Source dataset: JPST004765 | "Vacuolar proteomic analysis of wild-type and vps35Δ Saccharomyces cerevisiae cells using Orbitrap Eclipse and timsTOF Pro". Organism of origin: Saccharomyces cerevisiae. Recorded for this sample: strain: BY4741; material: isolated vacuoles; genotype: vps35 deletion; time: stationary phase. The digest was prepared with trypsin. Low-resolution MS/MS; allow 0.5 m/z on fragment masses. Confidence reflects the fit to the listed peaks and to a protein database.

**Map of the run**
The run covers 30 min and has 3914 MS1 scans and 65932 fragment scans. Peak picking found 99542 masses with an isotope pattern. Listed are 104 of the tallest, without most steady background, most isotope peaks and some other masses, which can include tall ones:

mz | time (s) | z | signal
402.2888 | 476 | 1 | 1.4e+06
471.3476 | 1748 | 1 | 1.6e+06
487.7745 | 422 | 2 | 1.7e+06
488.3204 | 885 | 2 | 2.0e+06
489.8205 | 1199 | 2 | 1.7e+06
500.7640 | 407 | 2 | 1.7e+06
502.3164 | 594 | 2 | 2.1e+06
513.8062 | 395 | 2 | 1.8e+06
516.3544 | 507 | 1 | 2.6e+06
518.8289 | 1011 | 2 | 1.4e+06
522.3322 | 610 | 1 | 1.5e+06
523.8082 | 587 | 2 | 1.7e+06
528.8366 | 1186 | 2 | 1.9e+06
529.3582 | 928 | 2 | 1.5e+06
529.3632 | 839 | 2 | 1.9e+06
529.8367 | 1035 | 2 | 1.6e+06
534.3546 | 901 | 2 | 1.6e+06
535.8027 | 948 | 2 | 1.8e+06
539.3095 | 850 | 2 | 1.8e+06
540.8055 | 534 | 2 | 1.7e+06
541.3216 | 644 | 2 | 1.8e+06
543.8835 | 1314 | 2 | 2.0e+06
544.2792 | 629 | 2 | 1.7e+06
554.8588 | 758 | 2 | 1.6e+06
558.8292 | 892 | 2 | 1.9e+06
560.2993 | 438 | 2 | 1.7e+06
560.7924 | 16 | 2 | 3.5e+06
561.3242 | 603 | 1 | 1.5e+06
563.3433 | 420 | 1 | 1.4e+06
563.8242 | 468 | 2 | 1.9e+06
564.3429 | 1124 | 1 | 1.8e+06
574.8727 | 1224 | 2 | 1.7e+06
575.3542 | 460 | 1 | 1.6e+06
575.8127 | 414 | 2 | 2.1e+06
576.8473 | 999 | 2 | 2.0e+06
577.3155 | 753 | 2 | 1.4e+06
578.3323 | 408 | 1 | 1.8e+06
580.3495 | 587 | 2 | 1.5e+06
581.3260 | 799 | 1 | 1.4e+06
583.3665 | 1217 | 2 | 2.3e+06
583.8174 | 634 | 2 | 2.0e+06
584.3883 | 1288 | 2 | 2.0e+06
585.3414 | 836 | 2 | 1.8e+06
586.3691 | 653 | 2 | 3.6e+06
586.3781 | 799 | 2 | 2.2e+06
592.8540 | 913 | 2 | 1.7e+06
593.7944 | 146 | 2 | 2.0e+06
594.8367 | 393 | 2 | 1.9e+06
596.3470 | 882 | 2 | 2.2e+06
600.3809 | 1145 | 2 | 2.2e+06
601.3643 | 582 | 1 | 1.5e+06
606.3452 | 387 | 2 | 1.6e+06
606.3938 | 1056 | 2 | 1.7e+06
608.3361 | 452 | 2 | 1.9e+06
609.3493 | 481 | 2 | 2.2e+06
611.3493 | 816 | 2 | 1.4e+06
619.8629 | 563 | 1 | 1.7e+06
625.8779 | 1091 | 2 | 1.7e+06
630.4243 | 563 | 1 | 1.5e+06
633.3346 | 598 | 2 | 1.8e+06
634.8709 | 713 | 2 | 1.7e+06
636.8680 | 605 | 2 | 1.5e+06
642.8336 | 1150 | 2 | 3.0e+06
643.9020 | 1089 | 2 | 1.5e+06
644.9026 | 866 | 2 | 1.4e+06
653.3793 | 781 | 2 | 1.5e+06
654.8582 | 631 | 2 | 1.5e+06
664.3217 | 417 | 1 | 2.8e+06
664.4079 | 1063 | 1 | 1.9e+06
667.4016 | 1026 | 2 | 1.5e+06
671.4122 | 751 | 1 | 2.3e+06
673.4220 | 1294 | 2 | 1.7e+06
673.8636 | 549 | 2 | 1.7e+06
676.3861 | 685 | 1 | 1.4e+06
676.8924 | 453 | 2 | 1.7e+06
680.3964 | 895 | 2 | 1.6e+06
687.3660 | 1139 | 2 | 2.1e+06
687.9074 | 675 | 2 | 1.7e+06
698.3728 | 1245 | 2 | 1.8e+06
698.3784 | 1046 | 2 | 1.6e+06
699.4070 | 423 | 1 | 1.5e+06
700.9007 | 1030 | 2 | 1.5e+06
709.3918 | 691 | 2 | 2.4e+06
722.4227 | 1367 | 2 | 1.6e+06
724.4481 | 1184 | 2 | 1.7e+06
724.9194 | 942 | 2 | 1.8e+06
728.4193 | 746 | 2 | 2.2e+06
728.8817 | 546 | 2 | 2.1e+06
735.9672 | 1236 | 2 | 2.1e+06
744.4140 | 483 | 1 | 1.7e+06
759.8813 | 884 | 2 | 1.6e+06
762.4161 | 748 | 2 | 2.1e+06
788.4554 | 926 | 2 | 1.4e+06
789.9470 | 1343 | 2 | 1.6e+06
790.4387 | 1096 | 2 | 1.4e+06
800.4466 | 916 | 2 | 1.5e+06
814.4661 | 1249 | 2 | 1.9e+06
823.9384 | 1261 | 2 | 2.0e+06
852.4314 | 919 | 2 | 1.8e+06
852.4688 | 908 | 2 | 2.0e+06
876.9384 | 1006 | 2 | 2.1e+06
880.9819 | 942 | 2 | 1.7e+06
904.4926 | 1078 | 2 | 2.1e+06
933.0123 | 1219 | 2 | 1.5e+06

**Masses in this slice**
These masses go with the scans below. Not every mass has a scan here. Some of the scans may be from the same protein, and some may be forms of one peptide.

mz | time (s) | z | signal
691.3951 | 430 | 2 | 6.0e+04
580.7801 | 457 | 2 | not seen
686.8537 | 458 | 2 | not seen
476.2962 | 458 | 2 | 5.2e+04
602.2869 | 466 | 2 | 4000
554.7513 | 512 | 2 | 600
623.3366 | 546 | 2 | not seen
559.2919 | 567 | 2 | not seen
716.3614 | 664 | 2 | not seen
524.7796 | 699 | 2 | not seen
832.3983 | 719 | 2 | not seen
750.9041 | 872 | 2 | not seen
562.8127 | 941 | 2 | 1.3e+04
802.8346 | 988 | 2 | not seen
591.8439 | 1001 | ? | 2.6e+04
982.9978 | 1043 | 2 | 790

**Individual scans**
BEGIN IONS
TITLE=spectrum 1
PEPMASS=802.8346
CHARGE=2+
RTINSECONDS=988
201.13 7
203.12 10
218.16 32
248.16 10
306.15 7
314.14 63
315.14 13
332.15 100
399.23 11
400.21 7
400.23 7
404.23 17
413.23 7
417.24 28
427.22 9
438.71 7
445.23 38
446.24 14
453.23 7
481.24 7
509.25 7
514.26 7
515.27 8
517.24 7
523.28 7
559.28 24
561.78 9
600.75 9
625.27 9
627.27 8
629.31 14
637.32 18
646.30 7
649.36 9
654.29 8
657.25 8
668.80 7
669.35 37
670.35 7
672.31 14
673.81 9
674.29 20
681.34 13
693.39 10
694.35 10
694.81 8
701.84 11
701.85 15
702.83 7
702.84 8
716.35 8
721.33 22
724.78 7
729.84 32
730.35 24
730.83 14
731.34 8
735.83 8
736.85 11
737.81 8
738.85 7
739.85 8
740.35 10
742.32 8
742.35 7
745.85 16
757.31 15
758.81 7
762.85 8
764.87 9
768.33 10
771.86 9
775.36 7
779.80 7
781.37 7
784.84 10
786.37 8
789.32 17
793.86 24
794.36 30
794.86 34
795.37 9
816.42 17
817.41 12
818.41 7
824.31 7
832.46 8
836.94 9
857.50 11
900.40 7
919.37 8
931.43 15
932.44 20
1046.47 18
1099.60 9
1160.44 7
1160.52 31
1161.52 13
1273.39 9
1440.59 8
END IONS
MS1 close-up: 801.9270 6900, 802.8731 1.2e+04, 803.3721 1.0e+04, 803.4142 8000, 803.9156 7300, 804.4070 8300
Possible peptides:
#1 DSEINDDFHQWAQ	near certain
Interpreted peaks: 218.16 y2 | 404.23 y3 | 669.35 y5 | 816.42 y6 | 931.43 y7 | 1046.47 y8 | 1160.52 y9 | 637.32 y10 2+ | 701.85 y11 2+ | 203.12 b2 | 332.15 b3 | 445.23 b4 | 559.28 b5 | 674.29 b6 | 789.32 b7 | 694.35 b11 2+ | 729.84 b12 2+ | 201.13 y2-NH3 | 514.26 y4-H2O | 515.27 y4-NH3 | 314.14 b3-H2O | 427.22 b4-H2O | 657.25 b6-NH3 | 919.37 b8-NH3 | 1440.59 b12-H2O | 417.24 a4 | 646.30 a6 | 793.86 p-H2O 2+ | 446.24 b4 M+1 | 670.35 y5 M+1 | 1161.52 y9 M+1

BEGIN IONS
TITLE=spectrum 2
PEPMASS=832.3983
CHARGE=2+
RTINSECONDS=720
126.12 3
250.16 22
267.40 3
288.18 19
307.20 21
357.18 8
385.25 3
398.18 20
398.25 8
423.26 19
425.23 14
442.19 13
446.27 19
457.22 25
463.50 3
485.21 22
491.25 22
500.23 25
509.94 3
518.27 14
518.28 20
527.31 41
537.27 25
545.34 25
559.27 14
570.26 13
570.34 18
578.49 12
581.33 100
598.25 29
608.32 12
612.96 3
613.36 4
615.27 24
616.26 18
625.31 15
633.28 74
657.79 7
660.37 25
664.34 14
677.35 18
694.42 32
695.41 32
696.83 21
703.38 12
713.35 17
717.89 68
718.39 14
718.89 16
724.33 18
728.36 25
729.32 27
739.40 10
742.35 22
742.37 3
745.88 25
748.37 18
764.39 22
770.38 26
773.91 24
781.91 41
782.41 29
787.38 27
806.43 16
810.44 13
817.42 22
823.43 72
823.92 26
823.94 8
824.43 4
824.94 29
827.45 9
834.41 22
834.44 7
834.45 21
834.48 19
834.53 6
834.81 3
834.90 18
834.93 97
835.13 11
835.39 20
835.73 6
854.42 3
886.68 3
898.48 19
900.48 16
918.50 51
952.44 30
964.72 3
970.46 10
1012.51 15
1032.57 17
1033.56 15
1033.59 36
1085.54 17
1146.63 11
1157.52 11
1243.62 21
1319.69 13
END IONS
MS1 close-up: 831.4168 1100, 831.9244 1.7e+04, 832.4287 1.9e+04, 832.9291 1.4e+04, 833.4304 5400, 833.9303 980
Possible peptides:
#1 TQDSSNISHIGTFEK	near certain
Interpreted peaks: 423.26 y3 | 581.33 y5 | 694.42 y6 | 918.50 y8 | 1319.69 y12 | 660.37 y12 2+ | 717.89 y13 2+ | 781.91 y14 2+ | 633.28 b6 | 970.46 b9 | 677.35 y6-NH3 | 900.48 y8-H2O | 615.27 b6-H2O | 728.36 b7-H2O | 729.32 b7-NH3 | 952.44 b9-H2O | 491.25 a5 | 823.43 p-H2O 2+

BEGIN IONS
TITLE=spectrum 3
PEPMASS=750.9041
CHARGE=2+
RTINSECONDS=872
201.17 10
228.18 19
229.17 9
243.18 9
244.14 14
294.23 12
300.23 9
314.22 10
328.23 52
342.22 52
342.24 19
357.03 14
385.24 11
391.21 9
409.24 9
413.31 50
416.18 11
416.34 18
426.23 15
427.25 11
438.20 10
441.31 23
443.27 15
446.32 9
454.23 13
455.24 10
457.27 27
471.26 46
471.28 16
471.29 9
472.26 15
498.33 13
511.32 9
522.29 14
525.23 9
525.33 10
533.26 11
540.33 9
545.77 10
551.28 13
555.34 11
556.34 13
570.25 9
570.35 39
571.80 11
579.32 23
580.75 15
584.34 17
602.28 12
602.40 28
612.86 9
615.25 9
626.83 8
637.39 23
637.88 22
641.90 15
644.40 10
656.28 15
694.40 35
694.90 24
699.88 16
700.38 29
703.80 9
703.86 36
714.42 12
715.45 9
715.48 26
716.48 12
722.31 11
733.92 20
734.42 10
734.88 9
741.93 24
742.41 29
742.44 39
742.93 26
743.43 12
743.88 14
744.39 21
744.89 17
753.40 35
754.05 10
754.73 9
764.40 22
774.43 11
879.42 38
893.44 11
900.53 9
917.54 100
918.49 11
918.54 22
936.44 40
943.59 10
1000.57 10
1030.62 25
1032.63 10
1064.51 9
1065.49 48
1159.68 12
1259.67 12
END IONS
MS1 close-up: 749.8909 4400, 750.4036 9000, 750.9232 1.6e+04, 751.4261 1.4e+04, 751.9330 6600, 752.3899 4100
Possible peptides:
#1 LNNEISDLEGLRK	near certain
Interpreted peaks: 416.34 y3 | 602.40 y5 | 715.48 y6 | 917.54 y8 | 1030.62 y9 | 1159.68 y10 | 637.39 y11 2+ | 694.40 y12 2+ | 228.18 b2 | 342.22 b3 | 471.26 b4 | 584.34 b5 | 900.53 y8-NH3 | 454.23 b4-NH3 | 314.22 a3 | 443.27 a4 | 556.34 a5 | 741.93 p-H2O 2+ | 716.48 y6 M+1 | 918.49 y8 M+1

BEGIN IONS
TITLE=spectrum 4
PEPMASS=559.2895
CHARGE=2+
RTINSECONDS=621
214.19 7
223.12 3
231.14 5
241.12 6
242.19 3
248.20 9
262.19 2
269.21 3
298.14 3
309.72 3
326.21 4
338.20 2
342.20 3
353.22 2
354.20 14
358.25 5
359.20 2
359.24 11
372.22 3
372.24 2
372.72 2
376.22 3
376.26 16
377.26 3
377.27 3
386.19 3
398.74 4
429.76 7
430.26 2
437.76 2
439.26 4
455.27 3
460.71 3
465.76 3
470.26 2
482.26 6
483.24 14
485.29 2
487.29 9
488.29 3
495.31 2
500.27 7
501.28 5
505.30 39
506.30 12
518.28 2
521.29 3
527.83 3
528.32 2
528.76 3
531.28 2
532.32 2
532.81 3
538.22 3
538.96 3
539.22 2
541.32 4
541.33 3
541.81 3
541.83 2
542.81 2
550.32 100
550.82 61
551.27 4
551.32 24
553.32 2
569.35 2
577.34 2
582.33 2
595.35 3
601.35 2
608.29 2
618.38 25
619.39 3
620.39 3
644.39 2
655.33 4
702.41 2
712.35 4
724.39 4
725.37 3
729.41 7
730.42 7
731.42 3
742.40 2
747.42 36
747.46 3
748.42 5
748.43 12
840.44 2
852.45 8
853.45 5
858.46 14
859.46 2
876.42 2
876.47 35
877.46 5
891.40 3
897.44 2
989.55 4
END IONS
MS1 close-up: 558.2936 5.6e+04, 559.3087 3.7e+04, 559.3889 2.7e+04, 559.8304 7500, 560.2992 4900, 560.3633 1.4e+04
Possible peptides:
#1 QLEELEQTK	near certain
Interpreted peaks: 248.20 y2 | 376.26 y3 | 505.30 y4 | 618.38 y5 | 747.42 y6 | 876.47 y7 | 989.55 y8 | 500.27 b4 | 742.40 b6 | 231.14 y2-NH3 | 358.25 y3-H2O | 359.24 y3-NH3 | 487.29 y4-H2O | 601.35 y5-NH3 | 729.41 y6-H2O | 730.42 y6-NH3 | 858.46 y7-H2O | 353.22 b3-H2O | 354.20 b3-NH3 | 482.26 b4-H2O | 483.24 b4-NH3 | 595.35 b5-H2O | 724.39 b6-H2O | 852.45 b7-H2O | 214.19 a2 | 550.32 p-H2O 2+ | 377.26 y3 M+1 | 506.30 y4 M+1 | 619.39 y5 M+1 | 731.42 y6-NH3 M+1 | 877.46 y7 M+1

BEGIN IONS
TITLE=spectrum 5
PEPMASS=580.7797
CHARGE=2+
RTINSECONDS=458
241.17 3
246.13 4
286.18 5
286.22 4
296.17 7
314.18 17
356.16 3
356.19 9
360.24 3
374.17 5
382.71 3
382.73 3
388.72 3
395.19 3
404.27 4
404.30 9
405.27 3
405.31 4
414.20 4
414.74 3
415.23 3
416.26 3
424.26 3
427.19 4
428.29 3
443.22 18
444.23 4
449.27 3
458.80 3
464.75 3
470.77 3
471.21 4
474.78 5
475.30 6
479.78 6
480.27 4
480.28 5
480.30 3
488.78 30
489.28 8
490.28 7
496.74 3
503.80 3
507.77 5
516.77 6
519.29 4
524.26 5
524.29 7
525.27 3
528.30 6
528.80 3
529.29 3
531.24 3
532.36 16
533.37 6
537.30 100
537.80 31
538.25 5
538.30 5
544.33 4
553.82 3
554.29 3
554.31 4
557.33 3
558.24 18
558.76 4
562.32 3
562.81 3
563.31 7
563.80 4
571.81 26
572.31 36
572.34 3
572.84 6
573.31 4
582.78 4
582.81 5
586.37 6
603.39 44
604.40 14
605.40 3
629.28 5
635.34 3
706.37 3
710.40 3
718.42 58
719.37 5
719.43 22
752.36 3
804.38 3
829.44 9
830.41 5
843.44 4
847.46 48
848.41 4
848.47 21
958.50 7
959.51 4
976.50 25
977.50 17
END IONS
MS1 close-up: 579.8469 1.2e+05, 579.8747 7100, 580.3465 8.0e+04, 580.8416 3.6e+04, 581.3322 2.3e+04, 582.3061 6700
Possible peptides:
#1 SPEEDAQTRK	near certain
Interpreted peaks: 404.30 y3 | 532.36 y4 | 603.39 y5 | 718.42 y6 | 847.46 y7 | 976.50 y8 | 488.78 y8 2+ | 537.30 y9 2+ | 314.18 b3 | 443.22 b4 | 558.24 b5 | 629.28 b6 | 586.37 y5-NH3 | 829.44 y7-H2O | 958.50 y8-H2O | 296.17 b3-H2O | 571.81 p-H2O 2+ | 405.27 y3 M+1 | 444.23 b4 M+1 | 533.37 y4 M+1 | 604.40 y5 M+1 | 719.37 y6 M+1 | 848.41 y7 M+1 | 977.50 y8 M+1

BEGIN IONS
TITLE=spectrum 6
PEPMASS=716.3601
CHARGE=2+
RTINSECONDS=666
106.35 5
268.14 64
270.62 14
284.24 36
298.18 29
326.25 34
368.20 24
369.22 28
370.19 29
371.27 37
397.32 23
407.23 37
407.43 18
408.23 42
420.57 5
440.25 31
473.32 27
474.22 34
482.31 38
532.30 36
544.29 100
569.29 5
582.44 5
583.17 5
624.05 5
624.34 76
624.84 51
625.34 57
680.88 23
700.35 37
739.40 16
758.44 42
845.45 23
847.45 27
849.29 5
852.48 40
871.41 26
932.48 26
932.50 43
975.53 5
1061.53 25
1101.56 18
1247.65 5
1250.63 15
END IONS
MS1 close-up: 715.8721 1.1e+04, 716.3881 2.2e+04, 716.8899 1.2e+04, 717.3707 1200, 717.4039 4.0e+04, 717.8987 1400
Possible peptides:
#1 AIVSESSTLHEMK	near certain
Interpreted peaks: 407.23 y3 | 544.29 y4 | 758.44 y6 | 845.45 y7 | 932.50 y8 | 1061.53 y9 | 1247.65 y11 | 624.34 y11 2+ | 680.88 y12 2+ | 284.24 b3 | 371.27 b4 | 482.31 b5-H2O | 569.29 b6-H2O

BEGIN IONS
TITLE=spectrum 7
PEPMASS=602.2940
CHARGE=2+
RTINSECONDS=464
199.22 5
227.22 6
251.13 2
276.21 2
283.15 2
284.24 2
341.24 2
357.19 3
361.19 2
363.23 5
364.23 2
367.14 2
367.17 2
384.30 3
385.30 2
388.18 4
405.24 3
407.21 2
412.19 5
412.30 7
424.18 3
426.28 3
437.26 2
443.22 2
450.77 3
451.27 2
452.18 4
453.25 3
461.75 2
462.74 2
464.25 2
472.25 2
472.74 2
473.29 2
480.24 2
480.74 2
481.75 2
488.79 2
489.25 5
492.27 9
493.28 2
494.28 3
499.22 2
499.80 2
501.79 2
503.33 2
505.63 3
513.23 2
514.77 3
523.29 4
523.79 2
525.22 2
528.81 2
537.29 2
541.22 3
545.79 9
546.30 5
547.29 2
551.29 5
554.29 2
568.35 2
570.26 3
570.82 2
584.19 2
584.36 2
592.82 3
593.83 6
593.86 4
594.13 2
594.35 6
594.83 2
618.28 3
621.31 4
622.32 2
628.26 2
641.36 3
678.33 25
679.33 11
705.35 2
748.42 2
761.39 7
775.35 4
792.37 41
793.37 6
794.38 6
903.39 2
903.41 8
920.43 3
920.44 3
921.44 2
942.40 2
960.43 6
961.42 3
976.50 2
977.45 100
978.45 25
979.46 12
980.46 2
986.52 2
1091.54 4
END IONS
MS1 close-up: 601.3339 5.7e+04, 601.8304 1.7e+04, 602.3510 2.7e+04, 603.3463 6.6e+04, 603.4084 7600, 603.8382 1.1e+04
Possible peptides:
#1 LIGQNGEESEK	near certain
Interpreted peaks: 276.21 y2 | 363.23 y3 | 492.27 y4 | 621.31 y5 | 678.33 y6 | 792.37 y7 | 920.43 y8 | 977.45 y9 | 545.79 y10 2+ | 227.22 b2 | 412.30 b4 | 775.35 y7-NH3 | 903.41 y8-NH3 | 960.43 y9-NH3 | 199.22 a2 | 384.30 a4 | 493.28 y4 M+1 | 622.32 y5 M+1 | 679.33 y6 M+1 | 793.37 y7 M+1 | 961.42 y9-NH3 M+1 | 978.45 y9 M+1

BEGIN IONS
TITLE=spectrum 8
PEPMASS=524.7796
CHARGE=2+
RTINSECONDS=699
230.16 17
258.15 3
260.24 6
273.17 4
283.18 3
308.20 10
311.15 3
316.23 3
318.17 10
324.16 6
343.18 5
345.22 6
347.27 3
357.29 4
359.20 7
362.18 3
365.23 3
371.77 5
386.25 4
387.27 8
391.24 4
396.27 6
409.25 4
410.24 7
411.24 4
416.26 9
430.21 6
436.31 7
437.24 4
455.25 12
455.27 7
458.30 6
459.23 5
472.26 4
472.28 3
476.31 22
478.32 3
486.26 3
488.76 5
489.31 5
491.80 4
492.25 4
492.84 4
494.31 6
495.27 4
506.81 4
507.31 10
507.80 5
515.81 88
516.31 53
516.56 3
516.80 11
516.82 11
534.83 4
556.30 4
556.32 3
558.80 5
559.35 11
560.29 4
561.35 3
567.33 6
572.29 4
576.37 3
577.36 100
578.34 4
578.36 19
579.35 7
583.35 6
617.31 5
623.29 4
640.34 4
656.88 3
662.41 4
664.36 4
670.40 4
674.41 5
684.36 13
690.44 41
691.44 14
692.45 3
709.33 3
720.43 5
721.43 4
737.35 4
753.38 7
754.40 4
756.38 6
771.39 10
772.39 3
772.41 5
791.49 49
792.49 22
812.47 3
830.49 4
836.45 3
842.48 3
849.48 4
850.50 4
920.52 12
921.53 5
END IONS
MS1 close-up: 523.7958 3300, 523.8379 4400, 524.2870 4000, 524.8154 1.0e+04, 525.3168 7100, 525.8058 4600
Possible peptides:
#1 QETLTESLK	near certain
Interpreted peaks: 260.24 y2 | 347.27 y3 | 476.31 y4 | 577.36 y5 | 690.44 y6 | 791.49 y7 | 920.52 y8 | 258.15 b2 | 359.20 b3 | 472.26 b4 | 458.30 y4-H2O | 559.35 y5-H2O | 455.25 b4-NH3 | 556.30 b5-NH3 | 684.36 b6-H2O | 771.39 b7-H2O | 230.16 a2 | 515.81 p-H2O 2+ | 578.34 y5 M+1 | 691.44 y6 M+1 | 792.49 y7 M+1 | 921.53 y8 M+1

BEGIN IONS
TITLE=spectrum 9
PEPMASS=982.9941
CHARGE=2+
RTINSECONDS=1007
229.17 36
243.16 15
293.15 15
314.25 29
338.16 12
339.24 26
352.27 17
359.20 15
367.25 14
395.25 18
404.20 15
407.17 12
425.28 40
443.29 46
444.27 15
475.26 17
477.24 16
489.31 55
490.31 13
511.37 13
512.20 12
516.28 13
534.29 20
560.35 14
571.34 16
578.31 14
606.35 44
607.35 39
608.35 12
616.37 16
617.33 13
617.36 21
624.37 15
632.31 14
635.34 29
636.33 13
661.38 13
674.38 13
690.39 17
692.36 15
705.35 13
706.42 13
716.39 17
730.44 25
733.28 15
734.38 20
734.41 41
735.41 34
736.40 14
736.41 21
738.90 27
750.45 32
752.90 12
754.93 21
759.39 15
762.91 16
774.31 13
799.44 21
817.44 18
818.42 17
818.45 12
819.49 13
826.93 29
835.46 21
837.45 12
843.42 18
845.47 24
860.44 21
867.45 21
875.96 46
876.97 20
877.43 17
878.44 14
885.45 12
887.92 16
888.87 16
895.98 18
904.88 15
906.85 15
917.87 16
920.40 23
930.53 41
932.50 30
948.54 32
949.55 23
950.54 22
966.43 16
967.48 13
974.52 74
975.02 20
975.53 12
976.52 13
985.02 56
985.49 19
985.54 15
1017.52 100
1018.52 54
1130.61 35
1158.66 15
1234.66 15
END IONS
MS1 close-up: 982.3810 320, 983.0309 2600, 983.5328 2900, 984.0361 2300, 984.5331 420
Possible peptides:
#1 TLVEYQTLN[Deamidated]GDLQNEVK	very likely
Interpreted peaks: 489.31 y4 | 617.36 y5 | 730.44 y6 | 845.47 y7 | 1017.52 y9 | 1130.61 y10 | 616.37 y11 2+ | 875.96 y15 2+ | 932.50 y16 2+ | 314.25 b3 | 443.29 b4 | 606.35 b5 | 734.41 b6 | 835.46 b7 | 948.54 b8 | 229.17 y2-NH3 | 885.45 y8-NH3 | 425.28 b4-H2O | 716.39 b6-H2O | 817.44 b7-H2O | 930.53 b8-H2O | 578.31 a5 | 706.42 a6 | 444.27 b4 M+1 | 490.31 y4 M+1 | 949.55 b8 M+1 | 1018.52 y9 M+1

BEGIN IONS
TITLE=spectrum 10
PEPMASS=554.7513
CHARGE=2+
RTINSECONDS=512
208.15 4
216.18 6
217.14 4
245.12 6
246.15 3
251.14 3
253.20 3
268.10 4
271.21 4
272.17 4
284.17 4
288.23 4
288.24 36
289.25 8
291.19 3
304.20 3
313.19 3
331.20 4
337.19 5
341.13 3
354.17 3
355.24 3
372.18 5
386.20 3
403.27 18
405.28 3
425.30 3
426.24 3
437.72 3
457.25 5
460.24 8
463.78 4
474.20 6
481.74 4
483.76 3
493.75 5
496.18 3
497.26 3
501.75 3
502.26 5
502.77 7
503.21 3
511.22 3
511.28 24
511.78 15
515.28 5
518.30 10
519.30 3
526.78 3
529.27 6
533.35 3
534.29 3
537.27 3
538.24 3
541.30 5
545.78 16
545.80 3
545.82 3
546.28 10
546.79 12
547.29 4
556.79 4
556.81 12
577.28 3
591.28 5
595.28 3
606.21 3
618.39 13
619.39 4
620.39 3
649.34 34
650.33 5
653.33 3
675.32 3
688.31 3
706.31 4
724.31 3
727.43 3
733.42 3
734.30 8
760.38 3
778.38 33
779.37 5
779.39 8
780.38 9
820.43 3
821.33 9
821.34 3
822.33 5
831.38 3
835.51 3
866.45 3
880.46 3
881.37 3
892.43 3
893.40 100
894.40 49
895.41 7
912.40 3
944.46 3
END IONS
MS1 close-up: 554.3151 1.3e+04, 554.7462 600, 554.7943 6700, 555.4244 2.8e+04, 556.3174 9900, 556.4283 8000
Possible peptides:
#1 SKDEMDDLR	near certain
Interpreted peaks: 288.24 y2 | 403.27 y3 | 518.30 y4 | 649.34 y5 | 778.38 y6 | 893.40 y7 | 511.28 y8 2+ | 216.18 b2 | 331.20 b3 | 460.24 b4 | 591.28 b5 | 706.31 b6 | 821.33 b7 | 271.21 y2-NH3 | 386.20 y3-NH3 | 760.38 y6-H2O | 313.19 b3-H2O | 688.31 b6-H2O | 545.78 p-H2O 2+ | 519.30 y4 M+1 | 650.33 y5 M+1 | 779.37 y6 M+1 | 894.40 y7 M+1

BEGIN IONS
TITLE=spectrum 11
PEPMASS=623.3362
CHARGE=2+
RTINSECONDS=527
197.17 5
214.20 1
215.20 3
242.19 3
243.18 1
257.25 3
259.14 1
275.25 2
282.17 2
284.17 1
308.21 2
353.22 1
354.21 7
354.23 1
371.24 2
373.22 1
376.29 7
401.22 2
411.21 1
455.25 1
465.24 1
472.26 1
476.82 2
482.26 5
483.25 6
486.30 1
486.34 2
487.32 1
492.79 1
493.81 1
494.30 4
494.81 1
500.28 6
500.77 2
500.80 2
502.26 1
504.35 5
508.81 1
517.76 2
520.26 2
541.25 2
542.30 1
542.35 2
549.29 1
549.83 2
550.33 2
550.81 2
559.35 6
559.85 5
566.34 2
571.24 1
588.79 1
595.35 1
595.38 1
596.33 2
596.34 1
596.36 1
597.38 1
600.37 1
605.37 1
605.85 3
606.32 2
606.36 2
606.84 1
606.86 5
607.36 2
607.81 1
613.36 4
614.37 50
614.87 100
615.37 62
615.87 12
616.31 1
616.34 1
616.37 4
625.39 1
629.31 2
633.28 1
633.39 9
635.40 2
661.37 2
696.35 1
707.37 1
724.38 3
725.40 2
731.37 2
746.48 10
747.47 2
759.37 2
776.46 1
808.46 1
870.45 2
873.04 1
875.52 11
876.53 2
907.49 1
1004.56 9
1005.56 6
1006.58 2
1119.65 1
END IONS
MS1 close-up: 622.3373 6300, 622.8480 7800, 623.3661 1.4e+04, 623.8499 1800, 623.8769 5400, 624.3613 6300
Against scan 4, this peptide measures about 128.09 Da heavier. Recurring here: scan 4's b4. Moved by the same mass: that scan's y2 to 376.29 (y3 here), y3 to 504.35 (y4 here), y4 to 633.39 (y5 here), y5 to 746.48 (y6 here), y6 to 875.52 (y7 here).
Possible peptides:
#1 QLEELEQTKK	near certain
Interpreted peaks: 275.25 y2 | 376.29 y3 | 504.35 y4 | 633.39 y5 | 746.48 y6 | 875.52 y7 | 1004.56 y8 | 559.35 y9 2+ | 242.19 b2 | 500.28 b4 | 613.36 b5 | 257.25 y2-H2O | 354.21 b3-NH3 | 482.26 b4-H2O | 483.25 b4-NH3 | 596.33 b5-NH3 | 724.38 b6-H2O | 614.37 p-H2O 2+ | 747.47 y6 M+1 | 876.53 y7 M+1 | 1005.56 y8 M+1

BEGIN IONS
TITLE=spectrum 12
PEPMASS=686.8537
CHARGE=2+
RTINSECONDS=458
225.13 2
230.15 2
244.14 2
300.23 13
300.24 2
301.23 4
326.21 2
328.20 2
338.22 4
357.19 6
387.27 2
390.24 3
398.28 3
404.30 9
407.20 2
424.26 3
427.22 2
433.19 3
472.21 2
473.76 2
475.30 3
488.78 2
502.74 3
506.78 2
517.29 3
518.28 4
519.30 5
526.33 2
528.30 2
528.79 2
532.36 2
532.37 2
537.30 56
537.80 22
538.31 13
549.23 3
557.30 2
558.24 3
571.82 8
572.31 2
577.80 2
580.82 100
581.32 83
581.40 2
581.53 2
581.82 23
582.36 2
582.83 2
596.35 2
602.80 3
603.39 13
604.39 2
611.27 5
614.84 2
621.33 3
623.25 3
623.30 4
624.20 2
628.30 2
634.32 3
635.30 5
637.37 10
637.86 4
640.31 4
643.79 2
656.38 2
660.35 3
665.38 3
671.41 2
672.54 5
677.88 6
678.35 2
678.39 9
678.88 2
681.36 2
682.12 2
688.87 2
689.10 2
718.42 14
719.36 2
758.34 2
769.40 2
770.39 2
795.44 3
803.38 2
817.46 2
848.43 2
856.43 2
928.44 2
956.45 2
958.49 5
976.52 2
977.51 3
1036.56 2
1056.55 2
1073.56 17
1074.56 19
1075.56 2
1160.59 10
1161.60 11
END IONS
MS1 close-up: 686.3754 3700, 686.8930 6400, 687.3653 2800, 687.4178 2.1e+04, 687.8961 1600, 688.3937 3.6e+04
Relative to scan 5, this peptide measures about 212.15 Da heavier. Shared peaks include scan 5's y3, y4, y5, y6 and y9 2+. Shifted by that mass: scan 5's b3 to 526.33 (b5 here), b5 to 770.39 (b7 here).
Possible peptides:
#1 VISPEEDAQTRK	near certain
Interpreted peaks: 404.30 y3 | 532.37 y4 | 603.39 y5 | 718.42 y6 | 1073.56 y9 | 537.30 y9 2+ | 1160.59 y10 | 580.82 y10 2+ | 300.23 b3 | 526.33 b5 | 770.39 b7 | 958.49 y8-H2O | 1056.55 y9-NH3 | 637.37 b6-H2O or y11 2+ | 604.39 y5 M+1 | 719.36 y6 M+1

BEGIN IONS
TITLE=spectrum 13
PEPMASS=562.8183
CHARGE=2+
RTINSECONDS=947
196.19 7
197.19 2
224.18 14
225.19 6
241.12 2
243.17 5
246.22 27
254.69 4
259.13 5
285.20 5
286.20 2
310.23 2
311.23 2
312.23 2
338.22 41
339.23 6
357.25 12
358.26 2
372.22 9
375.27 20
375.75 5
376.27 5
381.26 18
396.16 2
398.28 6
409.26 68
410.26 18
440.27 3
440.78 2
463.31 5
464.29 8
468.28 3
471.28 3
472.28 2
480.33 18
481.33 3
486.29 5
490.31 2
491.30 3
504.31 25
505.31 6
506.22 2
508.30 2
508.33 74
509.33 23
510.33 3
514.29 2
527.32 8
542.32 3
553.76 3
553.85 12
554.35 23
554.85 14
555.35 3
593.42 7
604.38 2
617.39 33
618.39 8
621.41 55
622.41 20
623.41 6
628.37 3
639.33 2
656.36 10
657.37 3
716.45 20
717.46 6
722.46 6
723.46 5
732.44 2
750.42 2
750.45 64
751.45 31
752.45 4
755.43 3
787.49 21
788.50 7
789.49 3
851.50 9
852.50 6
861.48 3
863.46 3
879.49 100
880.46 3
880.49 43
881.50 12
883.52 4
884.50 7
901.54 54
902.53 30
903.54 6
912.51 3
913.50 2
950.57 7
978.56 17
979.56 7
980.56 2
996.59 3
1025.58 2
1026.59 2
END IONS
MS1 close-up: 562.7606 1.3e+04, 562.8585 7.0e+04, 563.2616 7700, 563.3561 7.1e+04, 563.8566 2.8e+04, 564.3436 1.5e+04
Possible peptides:
#1 VFGVTLVYNL	near certain
Interpreted peaks: 246.22 y2 | 409.26 y3 | 508.33 y4 | 621.41 y5 | 722.46 y6 | 504.31 b5 | 617.39 b6 | 716.45 b7 | 879.49 b8 | 490.31 y4-H2O | 491.30 y4-NH3 | 604.38 y5-NH3 | 486.29 b5-H2O | 375.27 a4 | 851.50 a8 | 553.85 p-H2O 2+ | 410.26 y3 M+1 | 505.31 b5 M+1 | 509.33 y4 M+1 | 618.39 b6 M+1 | 622.41 y5 M+1 | 717.46 b7 M+1 | 880.46 b8 M+1

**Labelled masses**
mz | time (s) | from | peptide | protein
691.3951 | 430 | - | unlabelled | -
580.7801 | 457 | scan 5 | SPEEDAQTRK | OM45
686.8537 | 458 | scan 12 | VISPEEDAQTRK | OM45
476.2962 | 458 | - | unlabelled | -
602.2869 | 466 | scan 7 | LIGQNGEESEK | TAF2
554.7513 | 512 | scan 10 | SKDEMDDLR | OM45
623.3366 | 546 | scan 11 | QLEELEQTKK | MYO2
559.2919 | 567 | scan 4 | QLEELEQTK | MYO2
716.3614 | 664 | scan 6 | AIVSESSTLHEMK | TAF2
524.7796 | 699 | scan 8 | QETLTESLK | DEP1
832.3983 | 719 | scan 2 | TQDSSNISHIGTFEK | LAM6
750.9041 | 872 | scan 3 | LNNEISDLEGLRK | DEP1
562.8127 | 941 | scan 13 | VFGVTLVYNL | LCB3
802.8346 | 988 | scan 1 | DSEINDDFHQWAQ | DEP1
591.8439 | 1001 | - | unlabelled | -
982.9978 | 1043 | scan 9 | TLVEYQTLN[Deamidated]GDLQNEVK | MYO2

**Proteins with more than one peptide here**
- Scans 1, 3 and 8: 3 peptides of Transcriptional regulatory protein DEP1 (DEP1, P31385). These scans cover residues 80-88, 365-377 and 393-405 of its 405 residues.
- Scans 4, 9 and 11: 3 peptides of Myosin-2 (MYO2, P19524). These scans cover residues 1045-1071 of its 1574 residues.
- Scans 5, 10 and 12: 3 peptides of Mitochondrial outer membrane protein OM45 (OM45, P16547). These scans cover residues 92-103 and 296-304 of its 393 residues.
- Scans 6 and 7: 2 peptides of Transcription initiation factor TFIID subunit 2 (TAF2, P23255). These scans cover residues 12-24 and 253-263 of its 1407 residues.